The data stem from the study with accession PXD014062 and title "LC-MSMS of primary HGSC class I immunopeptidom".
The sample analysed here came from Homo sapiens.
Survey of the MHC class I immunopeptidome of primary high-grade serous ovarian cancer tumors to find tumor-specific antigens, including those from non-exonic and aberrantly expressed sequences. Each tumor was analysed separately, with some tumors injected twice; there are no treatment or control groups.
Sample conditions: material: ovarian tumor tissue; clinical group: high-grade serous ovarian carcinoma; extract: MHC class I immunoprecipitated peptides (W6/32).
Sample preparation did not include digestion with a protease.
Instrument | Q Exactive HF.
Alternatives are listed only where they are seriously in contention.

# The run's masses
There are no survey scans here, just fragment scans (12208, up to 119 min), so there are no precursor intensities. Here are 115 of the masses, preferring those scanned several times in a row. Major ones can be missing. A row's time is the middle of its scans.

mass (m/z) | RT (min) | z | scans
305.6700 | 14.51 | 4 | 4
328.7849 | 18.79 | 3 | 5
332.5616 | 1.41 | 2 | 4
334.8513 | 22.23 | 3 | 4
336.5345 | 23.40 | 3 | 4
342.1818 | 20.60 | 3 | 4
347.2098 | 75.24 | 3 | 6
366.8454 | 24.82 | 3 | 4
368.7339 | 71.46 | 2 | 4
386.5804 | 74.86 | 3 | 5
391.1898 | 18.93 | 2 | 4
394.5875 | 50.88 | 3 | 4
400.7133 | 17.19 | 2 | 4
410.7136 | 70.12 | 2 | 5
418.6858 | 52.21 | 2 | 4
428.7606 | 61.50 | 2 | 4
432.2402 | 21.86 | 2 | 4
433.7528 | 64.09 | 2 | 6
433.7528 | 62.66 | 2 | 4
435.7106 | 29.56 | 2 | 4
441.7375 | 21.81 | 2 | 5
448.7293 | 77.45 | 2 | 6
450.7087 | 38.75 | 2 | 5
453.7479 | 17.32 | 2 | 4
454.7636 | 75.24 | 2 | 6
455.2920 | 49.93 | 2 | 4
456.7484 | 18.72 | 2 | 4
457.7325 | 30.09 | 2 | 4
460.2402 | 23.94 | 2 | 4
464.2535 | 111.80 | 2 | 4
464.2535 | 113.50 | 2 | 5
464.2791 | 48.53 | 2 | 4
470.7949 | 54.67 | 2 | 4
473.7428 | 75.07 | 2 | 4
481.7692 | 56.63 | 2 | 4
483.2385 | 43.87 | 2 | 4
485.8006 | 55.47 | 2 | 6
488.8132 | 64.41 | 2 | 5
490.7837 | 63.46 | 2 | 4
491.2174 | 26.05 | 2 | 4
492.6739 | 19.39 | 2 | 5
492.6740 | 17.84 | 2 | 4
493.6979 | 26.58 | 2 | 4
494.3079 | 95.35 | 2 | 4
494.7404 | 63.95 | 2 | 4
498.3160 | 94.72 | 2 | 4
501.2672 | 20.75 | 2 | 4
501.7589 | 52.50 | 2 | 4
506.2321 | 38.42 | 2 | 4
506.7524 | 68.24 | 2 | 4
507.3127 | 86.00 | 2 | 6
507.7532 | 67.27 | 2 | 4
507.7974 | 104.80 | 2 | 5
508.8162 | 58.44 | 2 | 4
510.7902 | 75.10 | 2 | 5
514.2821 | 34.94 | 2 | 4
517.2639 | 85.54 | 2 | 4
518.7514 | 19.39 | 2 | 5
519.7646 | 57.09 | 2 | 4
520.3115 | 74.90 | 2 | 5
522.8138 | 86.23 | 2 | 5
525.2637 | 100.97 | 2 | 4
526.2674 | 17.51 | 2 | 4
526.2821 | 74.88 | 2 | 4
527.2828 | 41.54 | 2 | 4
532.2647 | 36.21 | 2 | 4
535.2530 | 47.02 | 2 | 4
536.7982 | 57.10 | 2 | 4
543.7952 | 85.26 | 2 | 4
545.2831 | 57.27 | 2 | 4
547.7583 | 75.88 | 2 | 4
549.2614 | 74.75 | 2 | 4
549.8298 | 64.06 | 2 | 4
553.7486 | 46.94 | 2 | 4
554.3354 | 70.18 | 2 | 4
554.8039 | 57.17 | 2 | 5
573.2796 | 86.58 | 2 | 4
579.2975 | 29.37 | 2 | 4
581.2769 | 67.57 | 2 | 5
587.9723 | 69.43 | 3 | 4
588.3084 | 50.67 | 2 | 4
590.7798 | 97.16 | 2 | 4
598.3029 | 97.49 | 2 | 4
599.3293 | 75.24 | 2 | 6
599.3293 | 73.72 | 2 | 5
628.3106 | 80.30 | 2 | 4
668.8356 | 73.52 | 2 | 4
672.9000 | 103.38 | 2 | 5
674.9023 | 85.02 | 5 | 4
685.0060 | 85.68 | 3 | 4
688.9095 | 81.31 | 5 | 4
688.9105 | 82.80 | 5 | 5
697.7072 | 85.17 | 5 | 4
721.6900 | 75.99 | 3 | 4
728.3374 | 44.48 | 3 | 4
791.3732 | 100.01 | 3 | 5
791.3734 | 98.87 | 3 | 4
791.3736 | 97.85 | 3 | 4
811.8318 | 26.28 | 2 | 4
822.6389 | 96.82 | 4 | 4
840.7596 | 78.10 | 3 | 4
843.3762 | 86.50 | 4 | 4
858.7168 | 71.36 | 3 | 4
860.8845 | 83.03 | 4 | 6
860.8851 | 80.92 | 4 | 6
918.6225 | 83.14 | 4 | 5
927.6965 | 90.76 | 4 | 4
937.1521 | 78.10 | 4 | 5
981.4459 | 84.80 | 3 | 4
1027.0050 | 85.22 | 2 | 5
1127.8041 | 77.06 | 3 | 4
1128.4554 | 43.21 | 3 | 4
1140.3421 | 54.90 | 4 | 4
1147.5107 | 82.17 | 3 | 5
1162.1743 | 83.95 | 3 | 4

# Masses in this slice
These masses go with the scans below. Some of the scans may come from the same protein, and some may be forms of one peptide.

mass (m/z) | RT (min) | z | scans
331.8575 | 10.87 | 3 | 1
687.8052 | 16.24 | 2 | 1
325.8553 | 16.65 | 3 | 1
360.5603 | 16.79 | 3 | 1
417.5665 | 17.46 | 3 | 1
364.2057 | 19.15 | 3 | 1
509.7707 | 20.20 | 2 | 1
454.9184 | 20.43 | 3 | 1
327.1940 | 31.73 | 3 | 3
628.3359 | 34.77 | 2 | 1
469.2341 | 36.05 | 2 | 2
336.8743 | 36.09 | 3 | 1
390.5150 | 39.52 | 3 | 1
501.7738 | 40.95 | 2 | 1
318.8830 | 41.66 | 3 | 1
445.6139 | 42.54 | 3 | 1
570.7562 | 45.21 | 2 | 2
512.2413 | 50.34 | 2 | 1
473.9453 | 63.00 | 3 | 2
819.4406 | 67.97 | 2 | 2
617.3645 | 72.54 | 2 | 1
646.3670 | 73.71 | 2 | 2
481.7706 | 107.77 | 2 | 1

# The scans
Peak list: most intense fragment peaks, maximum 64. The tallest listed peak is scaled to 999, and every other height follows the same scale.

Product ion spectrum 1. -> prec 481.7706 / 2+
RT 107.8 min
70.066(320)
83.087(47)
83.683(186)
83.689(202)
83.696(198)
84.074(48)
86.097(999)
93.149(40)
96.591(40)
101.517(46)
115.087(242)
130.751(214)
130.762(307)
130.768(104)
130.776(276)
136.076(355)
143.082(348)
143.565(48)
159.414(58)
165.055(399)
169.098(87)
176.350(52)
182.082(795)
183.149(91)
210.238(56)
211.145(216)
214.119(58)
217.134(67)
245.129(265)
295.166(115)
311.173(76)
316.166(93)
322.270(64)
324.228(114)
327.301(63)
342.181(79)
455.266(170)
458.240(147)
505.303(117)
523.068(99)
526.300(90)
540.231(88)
Best hit: AAAPFPLLY
Confidence in the match: 0.98
Interpreted peaks: 70.066 -> imm P, 86.097 -> imm L/I, 115.087 -> a2, 136.076 -> imm Y, 143.082 -> b2, 169.098 -> internal-AP, 182.082 -> y1, 183.149 -> internal-PL-CO, 211.145 -> internal-PL, 214.119 -> b3, 217.134 -> internal-PF-CO, 245.129 -> internal-PF, 295.166 -> y2, 311.173 -> b4, 316.166 -> internal-APF, 324.228 -> internal-PLL, 342.181 -> internal-PFP, 455.266 -> internal-PFPL, 458.240 -> b5, 505.303 -> y4

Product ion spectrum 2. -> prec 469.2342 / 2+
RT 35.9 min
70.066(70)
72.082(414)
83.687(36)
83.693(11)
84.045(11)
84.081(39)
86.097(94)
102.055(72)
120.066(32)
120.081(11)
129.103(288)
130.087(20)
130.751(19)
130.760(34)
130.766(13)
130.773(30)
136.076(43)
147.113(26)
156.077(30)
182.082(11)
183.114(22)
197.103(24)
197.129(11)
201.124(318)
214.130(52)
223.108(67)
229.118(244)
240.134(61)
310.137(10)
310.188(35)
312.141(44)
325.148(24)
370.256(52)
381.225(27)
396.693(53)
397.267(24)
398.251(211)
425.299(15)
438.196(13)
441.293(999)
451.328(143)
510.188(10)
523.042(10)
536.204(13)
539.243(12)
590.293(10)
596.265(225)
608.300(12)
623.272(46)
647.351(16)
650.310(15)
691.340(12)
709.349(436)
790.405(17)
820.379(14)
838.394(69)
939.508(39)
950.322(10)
Best hit: no peptide assigned

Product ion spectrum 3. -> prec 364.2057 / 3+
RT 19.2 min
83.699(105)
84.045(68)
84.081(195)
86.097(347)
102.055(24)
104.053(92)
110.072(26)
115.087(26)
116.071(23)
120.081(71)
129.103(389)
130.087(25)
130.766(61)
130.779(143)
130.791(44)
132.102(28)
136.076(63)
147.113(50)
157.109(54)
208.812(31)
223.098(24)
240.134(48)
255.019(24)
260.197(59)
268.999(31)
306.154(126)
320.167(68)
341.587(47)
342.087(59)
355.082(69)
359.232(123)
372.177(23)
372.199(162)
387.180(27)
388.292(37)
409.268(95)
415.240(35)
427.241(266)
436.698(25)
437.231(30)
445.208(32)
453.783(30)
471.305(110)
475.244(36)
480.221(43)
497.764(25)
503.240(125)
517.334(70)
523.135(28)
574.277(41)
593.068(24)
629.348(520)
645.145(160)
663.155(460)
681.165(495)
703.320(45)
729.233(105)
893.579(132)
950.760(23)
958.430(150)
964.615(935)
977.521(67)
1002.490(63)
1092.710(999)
Best hit: GRTGMAEKKL
Confidence in the match: 0.90
Interpreted peaks: 84.045 -> imm E-H2O, 84.081 -> imm K-NH3, 86.097 -> imm L/I, 102.055 -> imm E, 104.053 -> imm M, 132.102 -> y1, 260.197 -> y2, 372.199 -> b4, 388.292 -> y3, 475.244 -> a5, 503.240 -> b5, 517.334 -> y4, 574.277 -> b6, 703.320 -> b7

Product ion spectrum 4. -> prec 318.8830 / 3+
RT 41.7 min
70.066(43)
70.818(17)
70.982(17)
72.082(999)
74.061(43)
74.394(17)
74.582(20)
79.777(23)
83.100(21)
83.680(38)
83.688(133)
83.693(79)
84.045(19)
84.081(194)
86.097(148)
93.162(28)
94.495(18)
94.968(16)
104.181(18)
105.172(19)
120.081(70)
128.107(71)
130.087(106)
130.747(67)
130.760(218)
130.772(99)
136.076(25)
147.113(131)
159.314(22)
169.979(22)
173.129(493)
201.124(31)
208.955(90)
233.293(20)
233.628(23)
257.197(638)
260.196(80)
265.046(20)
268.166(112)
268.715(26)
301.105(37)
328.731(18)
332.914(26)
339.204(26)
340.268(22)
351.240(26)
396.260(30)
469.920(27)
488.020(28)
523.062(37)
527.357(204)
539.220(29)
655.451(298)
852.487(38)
Best hit: VTVKGPILK
Confidence in the match: 0.98
Interpreted peaks: 70.066 -> imm P, 72.082 -> imm V, 74.061 -> y1 2+, 84.081 -> imm K-NH3, 86.097 -> imm L/I, 130.087 -> y1-NH3, 147.113 -> y1, 173.129 -> a2, 201.124 -> b2, 260.196 -> y2, 268.166 -> internal-GPI, 396.260 -> internal-KGPI, 527.357 -> y5, 655.451 -> y6

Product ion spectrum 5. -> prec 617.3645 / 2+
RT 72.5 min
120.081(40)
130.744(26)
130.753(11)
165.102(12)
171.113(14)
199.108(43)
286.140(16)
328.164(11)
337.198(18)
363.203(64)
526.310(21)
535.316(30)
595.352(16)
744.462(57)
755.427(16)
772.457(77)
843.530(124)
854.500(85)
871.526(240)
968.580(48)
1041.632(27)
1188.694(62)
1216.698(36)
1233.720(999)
Best hit: RRFVNVVPTF-(amid)
Confidence in the match: 0.99
Interpreted peaks: 120.081 -> imm F, 165.102 -> y1, 337.198 -> b5 2+, 363.203 -> y3, 526.310 -> b9-H2O 2+, 535.316 -> b9 2+, 744.462 -> a6, 755.427 -> b6-NH3, 772.457 -> b6, 843.530 -> a7, 854.500 -> b7-NH3, 871.526 -> b7, 968.580 -> b8, 1233.720 -> prec

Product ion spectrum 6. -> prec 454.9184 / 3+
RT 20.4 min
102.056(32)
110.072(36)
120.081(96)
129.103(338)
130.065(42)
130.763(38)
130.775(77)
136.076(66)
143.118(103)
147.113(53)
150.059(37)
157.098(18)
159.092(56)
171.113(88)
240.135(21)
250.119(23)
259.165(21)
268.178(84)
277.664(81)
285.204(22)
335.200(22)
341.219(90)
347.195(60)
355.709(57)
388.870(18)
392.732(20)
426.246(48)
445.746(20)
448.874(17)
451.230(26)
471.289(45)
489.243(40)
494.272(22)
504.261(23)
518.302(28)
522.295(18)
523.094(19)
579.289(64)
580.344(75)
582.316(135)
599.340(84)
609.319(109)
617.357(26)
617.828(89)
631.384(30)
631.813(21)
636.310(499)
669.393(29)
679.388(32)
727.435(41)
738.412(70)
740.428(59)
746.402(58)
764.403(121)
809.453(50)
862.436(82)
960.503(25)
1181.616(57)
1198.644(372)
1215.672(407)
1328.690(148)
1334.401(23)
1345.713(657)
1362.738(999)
Best hit: KRWQKGQREF
Confidence in the match: 0.99
Interpreted peaks: 102.056 -> imm E, 120.081 -> imm F, 159.092 -> imm W, 268.178 -> b2-NH3, 285.204 -> b2, 355.709 -> b5-NH3 2+, 392.732 -> b6 2+, 451.230 -> y3, 579.289 -> y4, 582.316 -> b4-NH3, 599.340 -> b4, 617.828 -> y9 2+, 636.310 -> y5, 727.435 -> b5, 764.403 -> y6, 1362.738 -> prec

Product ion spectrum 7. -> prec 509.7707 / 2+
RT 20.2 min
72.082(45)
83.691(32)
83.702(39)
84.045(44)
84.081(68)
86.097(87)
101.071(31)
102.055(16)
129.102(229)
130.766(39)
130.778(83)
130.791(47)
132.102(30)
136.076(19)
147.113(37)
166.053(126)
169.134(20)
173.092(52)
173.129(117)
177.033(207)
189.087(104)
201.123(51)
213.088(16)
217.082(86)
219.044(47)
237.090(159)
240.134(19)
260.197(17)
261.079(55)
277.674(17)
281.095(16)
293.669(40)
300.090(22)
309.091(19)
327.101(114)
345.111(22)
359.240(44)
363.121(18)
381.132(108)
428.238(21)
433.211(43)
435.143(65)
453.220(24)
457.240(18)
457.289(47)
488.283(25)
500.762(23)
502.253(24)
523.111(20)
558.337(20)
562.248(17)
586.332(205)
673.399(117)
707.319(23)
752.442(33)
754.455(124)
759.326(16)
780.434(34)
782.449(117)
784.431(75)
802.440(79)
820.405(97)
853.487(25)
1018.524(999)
Best hit: TRTVQPVAM(ox)
Confidence in the match: 0.90
Interpreted peaks: 72.082 -> imm V, 84.045 -> imm Q-NH3, 101.071 -> imm Q, 102.055 -> y1-CH4SO, 166.053 -> y1, 173.092 -> y2-CH4SO, 237.090 -> y2, 293.669 -> b5 2+, 433.211 -> y4, 500.762 -> prec-H2O 2+, 558.337 -> a5, 586.332 -> b5, 754.455 -> a7, 782.449 -> b7, 853.487 -> b8

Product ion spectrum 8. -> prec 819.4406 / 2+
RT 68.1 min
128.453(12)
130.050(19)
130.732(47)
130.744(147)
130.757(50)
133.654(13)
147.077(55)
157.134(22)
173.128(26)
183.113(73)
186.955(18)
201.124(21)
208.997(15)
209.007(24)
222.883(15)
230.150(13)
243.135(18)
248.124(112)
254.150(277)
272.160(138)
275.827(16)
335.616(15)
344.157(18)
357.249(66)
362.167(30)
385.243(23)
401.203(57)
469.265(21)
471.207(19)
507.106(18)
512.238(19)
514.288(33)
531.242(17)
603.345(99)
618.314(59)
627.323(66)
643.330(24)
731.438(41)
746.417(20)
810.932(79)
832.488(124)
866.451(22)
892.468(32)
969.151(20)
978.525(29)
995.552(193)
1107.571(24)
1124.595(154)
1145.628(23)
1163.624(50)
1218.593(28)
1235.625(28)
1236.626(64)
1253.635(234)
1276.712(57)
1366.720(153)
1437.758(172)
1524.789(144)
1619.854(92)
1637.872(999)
Best hit: none found

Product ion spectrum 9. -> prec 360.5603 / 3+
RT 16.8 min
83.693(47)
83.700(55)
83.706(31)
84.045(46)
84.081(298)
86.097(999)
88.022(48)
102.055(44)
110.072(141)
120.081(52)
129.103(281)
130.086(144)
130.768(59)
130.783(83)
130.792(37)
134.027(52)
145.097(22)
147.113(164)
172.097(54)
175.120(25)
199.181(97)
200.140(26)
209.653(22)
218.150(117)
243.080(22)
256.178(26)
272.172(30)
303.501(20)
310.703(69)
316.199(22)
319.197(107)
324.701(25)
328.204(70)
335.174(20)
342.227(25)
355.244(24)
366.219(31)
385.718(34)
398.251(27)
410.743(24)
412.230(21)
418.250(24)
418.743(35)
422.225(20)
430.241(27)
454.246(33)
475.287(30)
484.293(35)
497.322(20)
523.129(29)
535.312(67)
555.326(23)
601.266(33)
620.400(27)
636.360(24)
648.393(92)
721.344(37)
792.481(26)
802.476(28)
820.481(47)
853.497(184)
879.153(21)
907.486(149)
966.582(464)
Best hit: IIQRHLTAK
Confidence in the match: 0.95
Interpreted peaks: 84.045 -> imm Q-NH3, 84.081 -> imm K-NH3, 86.097 -> imm L/I, 110.072 -> imm H, 129.103 -> y1-H2O, 130.086 -> y1-NH3, 147.113 -> y1, 199.181 -> a2, 200.140 -> y2-H2O, 218.150 -> y2, 319.197 -> y3, 324.701 -> b5 2+, 398.251 -> internal-IQR, 418.250 -> y7-H2O 2+, 418.743 -> y7-NH3 2+, 422.225 -> internal-QRH, 475.287 -> y8-NH3 2+, 535.312 -> internal-IQRH, 620.400 -> a5, 648.393 -> b5, 853.497 -> y7, 966.582 -> y8

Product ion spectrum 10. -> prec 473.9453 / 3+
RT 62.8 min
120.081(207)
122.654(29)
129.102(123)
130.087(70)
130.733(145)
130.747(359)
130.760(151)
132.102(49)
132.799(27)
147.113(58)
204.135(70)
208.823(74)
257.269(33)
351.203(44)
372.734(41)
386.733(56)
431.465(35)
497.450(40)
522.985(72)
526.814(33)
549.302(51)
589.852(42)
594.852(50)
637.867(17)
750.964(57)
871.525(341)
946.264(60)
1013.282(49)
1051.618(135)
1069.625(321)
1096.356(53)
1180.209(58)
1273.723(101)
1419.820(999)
Against scan 5, the neutral mass is about 186.10 Da heavier. Recurring here: that scan's b7. Moved by the same mass: scan 5's y1 to 351.203 (y3 here), y3 to 549.302 (y5 here).
Best hit: RRFVNVVPTFGK
Confidence in the match: 0.90
Interpreted peaks: 120.081 -> imm F, 129.102 -> y1-H2O, 130.087 -> y1-NH3, 147.113 -> y1, 204.135 -> y2, 351.203 -> y3, 386.733 -> b6 2+, 549.302 -> y5, 871.525 -> b7, 1051.618 -> b9-H2O, 1069.625 -> b9, 1273.723 -> b11, 1419.820 -> prec

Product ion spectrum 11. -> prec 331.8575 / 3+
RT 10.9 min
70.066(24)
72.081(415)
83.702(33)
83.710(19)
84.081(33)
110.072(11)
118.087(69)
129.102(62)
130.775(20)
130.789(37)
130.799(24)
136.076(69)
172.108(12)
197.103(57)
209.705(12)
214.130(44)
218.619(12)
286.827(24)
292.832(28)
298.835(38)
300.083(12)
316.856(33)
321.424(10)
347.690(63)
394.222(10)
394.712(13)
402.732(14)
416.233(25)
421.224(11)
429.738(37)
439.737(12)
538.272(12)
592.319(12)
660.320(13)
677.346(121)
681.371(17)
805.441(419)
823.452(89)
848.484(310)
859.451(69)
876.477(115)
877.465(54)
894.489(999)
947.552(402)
Best hit: GRYSGRKAV
Confidence in the match: 0.98
Interpreted peaks: 72.081 -> imm V, 84.081 -> imm K-NH3, 118.087 -> y1, 136.076 -> imm Y, 197.103 -> b2-NH3, 214.130 -> b2, 394.222 -> b7-H2O 2+, 394.712 -> b7-NH3 2+, 429.738 -> b8-H2O 2+, 660.320 -> b6-NH3, 677.346 -> b6, 805.441 -> b7, 848.484 -> a8, 859.451 -> b8-NH3, 876.477 -> b8

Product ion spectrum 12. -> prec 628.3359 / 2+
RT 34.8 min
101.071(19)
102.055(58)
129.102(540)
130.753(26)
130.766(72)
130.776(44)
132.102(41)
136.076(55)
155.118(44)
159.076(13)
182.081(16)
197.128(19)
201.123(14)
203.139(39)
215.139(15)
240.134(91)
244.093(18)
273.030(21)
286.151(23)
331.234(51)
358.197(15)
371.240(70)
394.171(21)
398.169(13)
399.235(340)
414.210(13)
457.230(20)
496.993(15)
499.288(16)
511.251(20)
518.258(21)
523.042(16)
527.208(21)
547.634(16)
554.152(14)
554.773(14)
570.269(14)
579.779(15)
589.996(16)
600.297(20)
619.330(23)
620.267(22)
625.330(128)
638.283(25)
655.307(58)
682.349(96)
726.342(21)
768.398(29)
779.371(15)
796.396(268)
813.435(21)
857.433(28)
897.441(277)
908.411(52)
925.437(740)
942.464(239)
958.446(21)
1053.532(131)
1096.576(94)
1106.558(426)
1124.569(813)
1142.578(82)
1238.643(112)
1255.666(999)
Best hit: REIPEGNEKAL
Confidence in the match: 0.99
Interpreted peaks: 102.055 -> imm E, 132.102 -> y1, 203.139 -> y2, 244.093 -> internal-NE, 286.151 -> b2, 331.234 -> y3, 371.240 -> a3, 398.169 -> internal-PEGN, 399.235 -> b3, 527.208 -> internal-PEGNE, 619.330 -> prec-H2O 2+, 625.330 -> b5, 655.307 -> internal-PEGNEK, 682.349 -> b6, 768.398 -> a7, 779.371 -> b7-NH3, 796.396 -> b7, 857.433 -> y8, 897.441 -> a8, 908.411 -> b8-NH3, 925.437 -> b8, 1053.532 -> b9, 1096.576 -> a10, 1106.558 -> b10-H2O, 1124.569 -> b10, 1255.666 -> prec

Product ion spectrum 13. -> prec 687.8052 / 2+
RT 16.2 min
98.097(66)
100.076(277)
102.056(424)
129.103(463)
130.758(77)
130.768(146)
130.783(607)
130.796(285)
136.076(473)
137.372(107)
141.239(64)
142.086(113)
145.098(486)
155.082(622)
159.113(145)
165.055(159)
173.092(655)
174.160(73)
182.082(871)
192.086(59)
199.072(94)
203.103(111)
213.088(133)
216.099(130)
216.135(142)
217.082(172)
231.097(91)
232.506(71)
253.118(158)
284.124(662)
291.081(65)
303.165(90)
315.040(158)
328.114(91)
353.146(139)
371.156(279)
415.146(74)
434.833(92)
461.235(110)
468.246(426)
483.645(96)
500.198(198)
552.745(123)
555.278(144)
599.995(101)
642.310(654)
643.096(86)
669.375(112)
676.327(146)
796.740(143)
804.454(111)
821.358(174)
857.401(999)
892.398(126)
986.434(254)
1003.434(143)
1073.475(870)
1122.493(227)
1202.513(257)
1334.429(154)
Best hit: ATESESQSSKSAY
Confidence in the match: 0.99
Interpreted peaks: 102.056 -> imm E, 136.076 -> imm Y, 145.098 -> a2, 155.082 -> b2-H2O, 173.092 -> b2, 182.082 -> y1, 199.072 -> internal-ES-H2O, 203.103 -> internal-TE-CO, 213.088 -> internal-TE-H2O, 216.099 -> internal-SQ, 216.135 -> internal-SK, 217.082 -> internal-ES, 231.097 -> internal-TE, 253.118 -> y2, 284.124 -> b3-H2O, 303.165 -> internal-SSK, 371.156 -> b4-H2O, 468.246 -> y4, 500.198 -> b5-H2O, 552.745 -> b11-H2O 2+, 555.278 -> y5, 642.310 -> y6, 857.401 -> y8, 986.434 -> y9, 1073.475 -> y10, 1122.493 -> b11, 1202.513 -> y11

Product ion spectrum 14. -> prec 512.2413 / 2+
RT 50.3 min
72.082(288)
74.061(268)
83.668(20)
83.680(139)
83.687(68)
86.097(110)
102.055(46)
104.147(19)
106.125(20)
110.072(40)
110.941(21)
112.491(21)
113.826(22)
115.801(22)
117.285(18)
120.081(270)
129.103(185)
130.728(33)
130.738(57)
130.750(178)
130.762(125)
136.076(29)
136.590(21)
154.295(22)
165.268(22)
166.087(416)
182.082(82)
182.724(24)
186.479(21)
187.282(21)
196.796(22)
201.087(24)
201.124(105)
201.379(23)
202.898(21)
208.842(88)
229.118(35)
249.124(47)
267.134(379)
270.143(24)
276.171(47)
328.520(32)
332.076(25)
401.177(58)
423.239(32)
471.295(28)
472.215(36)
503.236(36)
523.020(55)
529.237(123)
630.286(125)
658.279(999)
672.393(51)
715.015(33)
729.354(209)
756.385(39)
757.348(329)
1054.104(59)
Best hit: REDAGEVTF
Confidence in the match: 0.99
Interpreted peaks: 72.082 -> imm V, 74.061 -> imm T, 102.055 -> imm E, 120.081 -> imm F, 166.087 -> y1, 201.124 -> internal-VT, 229.118 -> internal-EV, 249.124 -> y2-H2O, 267.134 -> y2, 401.177 -> b3, 472.215 -> b4, 503.236 -> prec-H2O 2+, 529.237 -> b5, 630.286 -> a6, 658.279 -> b6, 729.354 -> a7, 757.348 -> b7

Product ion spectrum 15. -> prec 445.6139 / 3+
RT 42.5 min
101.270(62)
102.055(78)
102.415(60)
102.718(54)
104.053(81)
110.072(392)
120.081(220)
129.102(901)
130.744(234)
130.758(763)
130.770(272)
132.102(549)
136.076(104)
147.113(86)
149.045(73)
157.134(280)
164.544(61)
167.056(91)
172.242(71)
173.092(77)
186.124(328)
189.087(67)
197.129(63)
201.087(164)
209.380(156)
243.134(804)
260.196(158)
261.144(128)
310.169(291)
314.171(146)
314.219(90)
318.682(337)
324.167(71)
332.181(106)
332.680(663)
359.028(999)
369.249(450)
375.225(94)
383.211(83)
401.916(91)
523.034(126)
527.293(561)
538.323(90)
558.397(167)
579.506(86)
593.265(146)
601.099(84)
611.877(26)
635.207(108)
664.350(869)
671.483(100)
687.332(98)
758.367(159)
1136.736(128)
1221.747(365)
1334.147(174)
Best hit: QRIEHLIGKKL
Confidence in the match: 0.99
Interpreted peaks: 102.055 -> imm E, 110.072 -> imm H, 132.102 -> y1, 260.196 -> y2, 314.219 -> internal-GKK, 324.167 -> b5-NH3 2+, 332.680 -> b5 2+, 527.293 -> b4, 538.323 -> b9 2+, 558.397 -> y5, 664.350 -> b5, 671.483 -> y6

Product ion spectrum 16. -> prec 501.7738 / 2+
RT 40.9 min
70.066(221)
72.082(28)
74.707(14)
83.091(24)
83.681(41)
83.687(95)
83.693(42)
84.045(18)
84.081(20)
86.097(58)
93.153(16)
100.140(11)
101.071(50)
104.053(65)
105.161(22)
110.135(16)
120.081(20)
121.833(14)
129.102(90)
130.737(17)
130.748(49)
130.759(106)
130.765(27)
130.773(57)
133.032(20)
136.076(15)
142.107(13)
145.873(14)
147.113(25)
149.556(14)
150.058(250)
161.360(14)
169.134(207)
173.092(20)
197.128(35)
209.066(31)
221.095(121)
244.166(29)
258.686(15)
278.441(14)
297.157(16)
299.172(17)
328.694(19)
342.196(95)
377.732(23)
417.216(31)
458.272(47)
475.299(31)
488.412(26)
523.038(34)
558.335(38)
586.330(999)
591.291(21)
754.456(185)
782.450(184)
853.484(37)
Relative to scan 7, this peptide measures about 15.99 Da lighter. Shared peaks include that scan's b5, b7 and b8. Shifted by that mass: scan 7's y1 to 150.058, y2 to 221.095, y4 to 417.216.
Best hit: TRTVQPVAM
Confidence in the match: 0.99
Interpreted peaks: 70.066 -> imm P, 72.082 -> imm V, 84.045 -> imm Q-NH3, 101.071 -> imm Q, 104.053 -> imm M, 150.058 -> y1, 169.134 -> internal-PV-CO, 197.128 -> internal-PV, 221.095 -> y2, 342.196 -> b6 2+, 417.216 -> y4, 458.272 -> b4, 558.335 -> a5, 586.330 -> b5, 754.456 -> a7, 782.450 -> b7, 853.484 -> b8

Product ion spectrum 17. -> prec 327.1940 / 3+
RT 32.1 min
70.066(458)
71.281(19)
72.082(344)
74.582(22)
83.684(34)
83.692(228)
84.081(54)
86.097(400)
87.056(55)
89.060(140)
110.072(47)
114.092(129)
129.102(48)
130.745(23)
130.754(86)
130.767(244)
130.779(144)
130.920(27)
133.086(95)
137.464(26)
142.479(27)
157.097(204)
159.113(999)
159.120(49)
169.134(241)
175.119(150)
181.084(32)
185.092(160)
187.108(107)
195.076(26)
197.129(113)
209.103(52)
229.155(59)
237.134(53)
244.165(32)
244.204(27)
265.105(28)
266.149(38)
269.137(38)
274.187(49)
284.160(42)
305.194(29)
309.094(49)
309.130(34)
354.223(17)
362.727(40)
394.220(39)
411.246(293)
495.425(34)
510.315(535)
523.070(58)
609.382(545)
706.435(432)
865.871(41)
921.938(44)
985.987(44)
Best hit: SVSPVVHVR
Confidence in the match: 0.99
Interpreted peaks: 70.066 -> imm P, 72.082 -> imm V, 110.072 -> imm H, 157.097 -> internal-SP-CO, 159.113 -> a2, 169.134 -> internal-PV-CO, 175.119 -> y1, 185.092 -> internal-SP, 187.108 -> b2, 197.129 -> internal-PV, 237.134 -> internal-VH, 266.149 -> internal-VSP-H2O, 274.187 -> y2, 284.160 -> internal-VSP, 305.194 -> y5 2+, 394.220 -> y3-NH3, 411.246 -> y3, 510.315 -> y4, 609.382 -> y5, 706.435 -> y6

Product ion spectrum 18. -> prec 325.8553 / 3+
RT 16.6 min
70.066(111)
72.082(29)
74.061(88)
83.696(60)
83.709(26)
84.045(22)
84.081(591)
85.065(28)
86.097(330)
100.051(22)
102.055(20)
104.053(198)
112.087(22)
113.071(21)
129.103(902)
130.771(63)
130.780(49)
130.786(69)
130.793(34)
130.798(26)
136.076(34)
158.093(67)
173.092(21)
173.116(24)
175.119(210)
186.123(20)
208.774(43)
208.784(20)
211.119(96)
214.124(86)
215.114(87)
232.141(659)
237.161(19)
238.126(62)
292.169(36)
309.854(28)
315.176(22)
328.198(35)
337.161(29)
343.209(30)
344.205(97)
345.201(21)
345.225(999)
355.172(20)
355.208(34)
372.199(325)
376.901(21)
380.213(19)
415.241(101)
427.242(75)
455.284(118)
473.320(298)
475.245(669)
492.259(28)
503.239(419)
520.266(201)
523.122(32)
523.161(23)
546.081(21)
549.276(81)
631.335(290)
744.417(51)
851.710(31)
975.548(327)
Best hit: ARSGMKIGR
Confidence in the match: 0.99
Interpreted peaks: 84.081 -> imm K-NH3, 86.097 -> imm L/I, 104.053 -> imm M, 112.087 -> imm R-NH3, 158.093 -> b3 2+, 173.116 -> y3 2+, 175.119 -> y1, 211.119 -> b2-NH3, 215.114 -> y2-NH3, 232.141 -> y2, 237.161 -> y4 2+, 315.176 -> b3, 328.198 -> y3-NH3, 344.205 -> a4, 345.225 -> y3, 355.172 -> b4-NH3, 372.199 -> b4, 473.320 -> y4, 475.245 -> a5, 503.239 -> b5, 631.335 -> b6, 744.417 -> b7, 975.548 -> prec

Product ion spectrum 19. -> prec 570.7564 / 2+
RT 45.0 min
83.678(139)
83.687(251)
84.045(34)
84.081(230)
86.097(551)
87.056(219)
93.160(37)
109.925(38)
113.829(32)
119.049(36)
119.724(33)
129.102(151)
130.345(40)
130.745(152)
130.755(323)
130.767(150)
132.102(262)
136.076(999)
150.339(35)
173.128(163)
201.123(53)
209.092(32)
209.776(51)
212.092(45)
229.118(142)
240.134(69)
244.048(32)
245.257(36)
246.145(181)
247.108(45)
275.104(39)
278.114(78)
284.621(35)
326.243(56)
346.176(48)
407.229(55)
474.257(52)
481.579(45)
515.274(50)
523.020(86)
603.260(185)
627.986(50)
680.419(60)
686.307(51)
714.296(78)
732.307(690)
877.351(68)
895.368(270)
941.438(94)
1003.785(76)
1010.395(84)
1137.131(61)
Best hit: KEDTEEYNL
Confidence in the match: 0.99
Interpreted peaks: 84.045 -> imm E-H2O, 84.081 -> imm K-NH3, 86.097 -> imm L/I, 87.056 -> imm N, 132.102 -> y1, 136.076 -> imm Y, 229.118 -> y2-NH3, 240.134 -> b2-H2O, 246.145 -> y2, 278.114 -> internal-YN, 603.260 -> b5, 714.296 -> b6-H2O, 732.307 -> b6, 877.351 -> b7-H2O, 895.368 -> b7

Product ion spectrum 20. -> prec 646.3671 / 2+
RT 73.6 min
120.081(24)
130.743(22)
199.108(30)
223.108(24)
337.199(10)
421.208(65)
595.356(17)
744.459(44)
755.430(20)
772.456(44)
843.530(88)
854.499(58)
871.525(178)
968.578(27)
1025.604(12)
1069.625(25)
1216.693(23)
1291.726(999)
Relative to scan 10, the neutral mass is about 128.09 Da lighter. Recurring here: that scan's b7 and b9. Shifted by that mass: scan 10's y3 to 223.108 (y2 here), y5 to 421.208 (y4 here).
Best hit: RRFVNVVPTFG
Confidence in the match: 0.99
Interpreted peaks: 120.081 -> imm F, 223.108 -> y2, 337.199 -> b5 2+, 421.208 -> y4, 744.459 -> a6, 755.430 -> b6-NH3, 772.456 -> b6, 843.530 -> a7, 854.499 -> b7-NH3, 871.525 -> b7, 968.578 -> b8, 1069.625 -> b9, 1216.693 -> b10, 1291.726 -> prec

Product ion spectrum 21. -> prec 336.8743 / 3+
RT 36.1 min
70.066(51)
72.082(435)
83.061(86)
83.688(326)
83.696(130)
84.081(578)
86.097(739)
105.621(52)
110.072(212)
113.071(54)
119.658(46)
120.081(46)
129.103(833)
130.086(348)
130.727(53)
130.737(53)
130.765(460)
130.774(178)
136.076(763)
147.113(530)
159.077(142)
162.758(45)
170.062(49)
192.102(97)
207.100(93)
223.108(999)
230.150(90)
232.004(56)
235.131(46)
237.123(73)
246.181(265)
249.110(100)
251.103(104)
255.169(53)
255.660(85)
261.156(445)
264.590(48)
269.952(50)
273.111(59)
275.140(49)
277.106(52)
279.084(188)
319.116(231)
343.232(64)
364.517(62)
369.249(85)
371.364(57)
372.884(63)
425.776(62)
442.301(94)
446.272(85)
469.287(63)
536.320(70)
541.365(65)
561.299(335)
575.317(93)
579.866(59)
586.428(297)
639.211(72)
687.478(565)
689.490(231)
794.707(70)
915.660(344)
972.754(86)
Best hit: ASYTKIVVK
Confidence in the match: 0.99
Interpreted peaks: 72.082 -> imm V, 84.081 -> imm K-NH3, 86.097 -> imm L/I, 129.103 -> y1-H2O, 130.086 -> y1-NH3, 136.076 -> imm Y, 147.113 -> y1, 159.077 -> b2, 246.181 -> y2, 343.232 -> internal-TKI, 425.776 -> y7 2+, 442.301 -> internal-TKIV, 469.287 -> y8 2+, 586.428 -> y5, 687.478 -> y6

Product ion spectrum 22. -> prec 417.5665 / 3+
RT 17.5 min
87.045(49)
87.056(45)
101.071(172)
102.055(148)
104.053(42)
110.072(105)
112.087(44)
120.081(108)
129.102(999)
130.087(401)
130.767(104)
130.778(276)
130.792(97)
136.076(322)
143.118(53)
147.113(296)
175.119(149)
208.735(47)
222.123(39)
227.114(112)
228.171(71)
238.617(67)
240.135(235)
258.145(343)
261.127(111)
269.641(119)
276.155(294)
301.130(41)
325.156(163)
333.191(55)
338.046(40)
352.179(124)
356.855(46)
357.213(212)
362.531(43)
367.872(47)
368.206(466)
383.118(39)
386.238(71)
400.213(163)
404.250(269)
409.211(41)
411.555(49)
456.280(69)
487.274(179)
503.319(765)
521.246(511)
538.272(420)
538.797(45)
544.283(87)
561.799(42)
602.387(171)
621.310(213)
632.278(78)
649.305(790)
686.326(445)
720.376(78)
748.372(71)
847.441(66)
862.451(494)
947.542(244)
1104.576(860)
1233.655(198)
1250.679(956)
Best hit: SRYNQVVKEK
Confidence in the match: 0.99
Interpreted peaks: 87.056 -> imm N, 101.071 -> imm Q, 102.055 -> imm E, 112.087 -> imm R-NH3, 129.102 -> y1-H2O, 130.087 -> y1-NH3, 136.076 -> imm Y, 147.113 -> y1, 227.114 -> b2-NH3, 228.171 -> internal-VK, 258.145 -> y2-H2O, 261.127 -> b4 2+, 276.155 -> y2, 325.156 -> b5 2+, 357.213 -> y6-NH3 2+, 386.238 -> y3-H2O, 404.250 -> y3, 456.280 -> internal-VVKE, 503.319 -> y4, 521.246 -> b4, 544.283 -> b9-NH3 2+, 602.387 -> y5, 621.310 -> a5, 632.278 -> b5-NH3, 649.305 -> b5, 720.376 -> a6, 748.372 -> b6, 847.441 -> b7, 1104.576 -> b9, 1250.679 -> prec

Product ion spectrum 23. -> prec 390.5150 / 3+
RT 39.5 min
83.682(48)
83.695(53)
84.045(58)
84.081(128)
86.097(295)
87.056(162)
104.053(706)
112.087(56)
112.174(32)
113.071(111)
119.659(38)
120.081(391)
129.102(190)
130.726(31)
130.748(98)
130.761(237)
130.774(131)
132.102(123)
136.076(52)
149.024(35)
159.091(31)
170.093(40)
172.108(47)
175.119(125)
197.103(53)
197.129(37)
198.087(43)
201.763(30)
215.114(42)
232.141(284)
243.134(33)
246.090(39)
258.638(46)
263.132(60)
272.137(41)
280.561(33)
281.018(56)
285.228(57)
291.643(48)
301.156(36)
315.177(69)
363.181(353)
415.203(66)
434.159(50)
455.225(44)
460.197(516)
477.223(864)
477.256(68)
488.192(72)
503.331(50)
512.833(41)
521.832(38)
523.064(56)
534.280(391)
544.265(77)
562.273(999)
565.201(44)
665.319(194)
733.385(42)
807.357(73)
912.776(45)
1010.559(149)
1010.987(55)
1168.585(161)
Best hit: GRFGSGMNMGR
Confidence in the match: 0.99
Interpreted peaks: 87.056 -> imm N, 104.053 -> imm M, 112.087 -> imm R-NH3, 120.081 -> imm F, 175.119 -> y1, 197.103 -> b2-NH3, 215.114 -> y2-NH3, 232.141 -> y2, 246.090 -> internal-MN, 363.181 -> y3, 460.197 -> y4-NH3, 477.223 -> y4, 534.280 -> a6, 544.265 -> b6-H2O, 562.273 -> b6, 807.357 -> b8

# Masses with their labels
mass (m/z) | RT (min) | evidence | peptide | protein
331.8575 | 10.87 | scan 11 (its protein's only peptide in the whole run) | GRYSGRKAV | RPL27 (rests on one peptide)
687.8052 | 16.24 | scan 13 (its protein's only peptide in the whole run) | ATESESQSSKSAY | AFF1 (rests on one peptide)
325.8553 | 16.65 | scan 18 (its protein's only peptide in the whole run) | ARSGMKIGR | RPS14 (rests on one peptide)
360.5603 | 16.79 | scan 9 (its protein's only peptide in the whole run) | IIQRHLTAK | TNFAIP8 (rests on one peptide)
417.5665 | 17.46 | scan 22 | SRYNQVVKEK | ODF2
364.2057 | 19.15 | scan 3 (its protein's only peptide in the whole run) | GRTGMAEKKL | ZNF746 (rests on one peptide)
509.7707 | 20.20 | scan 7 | TRTVQPVAM(ox) | CTNND1
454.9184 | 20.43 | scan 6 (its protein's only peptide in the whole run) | KRWQKGQREF | SFRP2 (rests on one peptide)
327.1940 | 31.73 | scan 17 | SVSPVVHVR | HNRNPLL
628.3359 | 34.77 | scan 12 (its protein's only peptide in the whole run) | REIPEGNEKAL | CTSK (rests on one peptide)
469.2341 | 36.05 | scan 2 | unknown | -
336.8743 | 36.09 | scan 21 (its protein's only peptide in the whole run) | ASYTKIVVK | VPS53 (rests on one peptide)
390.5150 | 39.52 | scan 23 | GRFGSGMNMGR | HNRNPM
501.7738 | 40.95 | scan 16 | TRTVQPVAM | CTNND1
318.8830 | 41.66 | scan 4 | VTVKGPILK | OBSL1
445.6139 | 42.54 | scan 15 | QRIEHLIGKKL | DDX47
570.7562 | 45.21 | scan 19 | KEDTEEYNL | HNRNPA3
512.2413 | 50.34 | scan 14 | REDAGEVTF | OBSL1
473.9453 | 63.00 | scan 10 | RRFVNVVPTFGK | FAU
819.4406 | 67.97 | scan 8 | unknown | -
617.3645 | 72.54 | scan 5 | RRFVNVVPTF-(amid) | FAU
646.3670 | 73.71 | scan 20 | RRFVNVVPTFG | FAU
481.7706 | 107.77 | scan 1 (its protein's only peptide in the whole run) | AAAPFPLLY | BHLHE41 (rests on one peptide)

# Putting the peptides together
- Scans 4 and 14: 2 peptides of Obscurin-like protein 1 (OBSL1, O75147). These scans cover residues 424-432 and 489-497 of its 1896 residues.
- Scans 5, 10 and 20: 3 peptides of Ubiquitin-like FUBI-ribosomal protein eS30 fusion protein (FAU, P62861). These scans cover residues 114-125 of its 133 residues.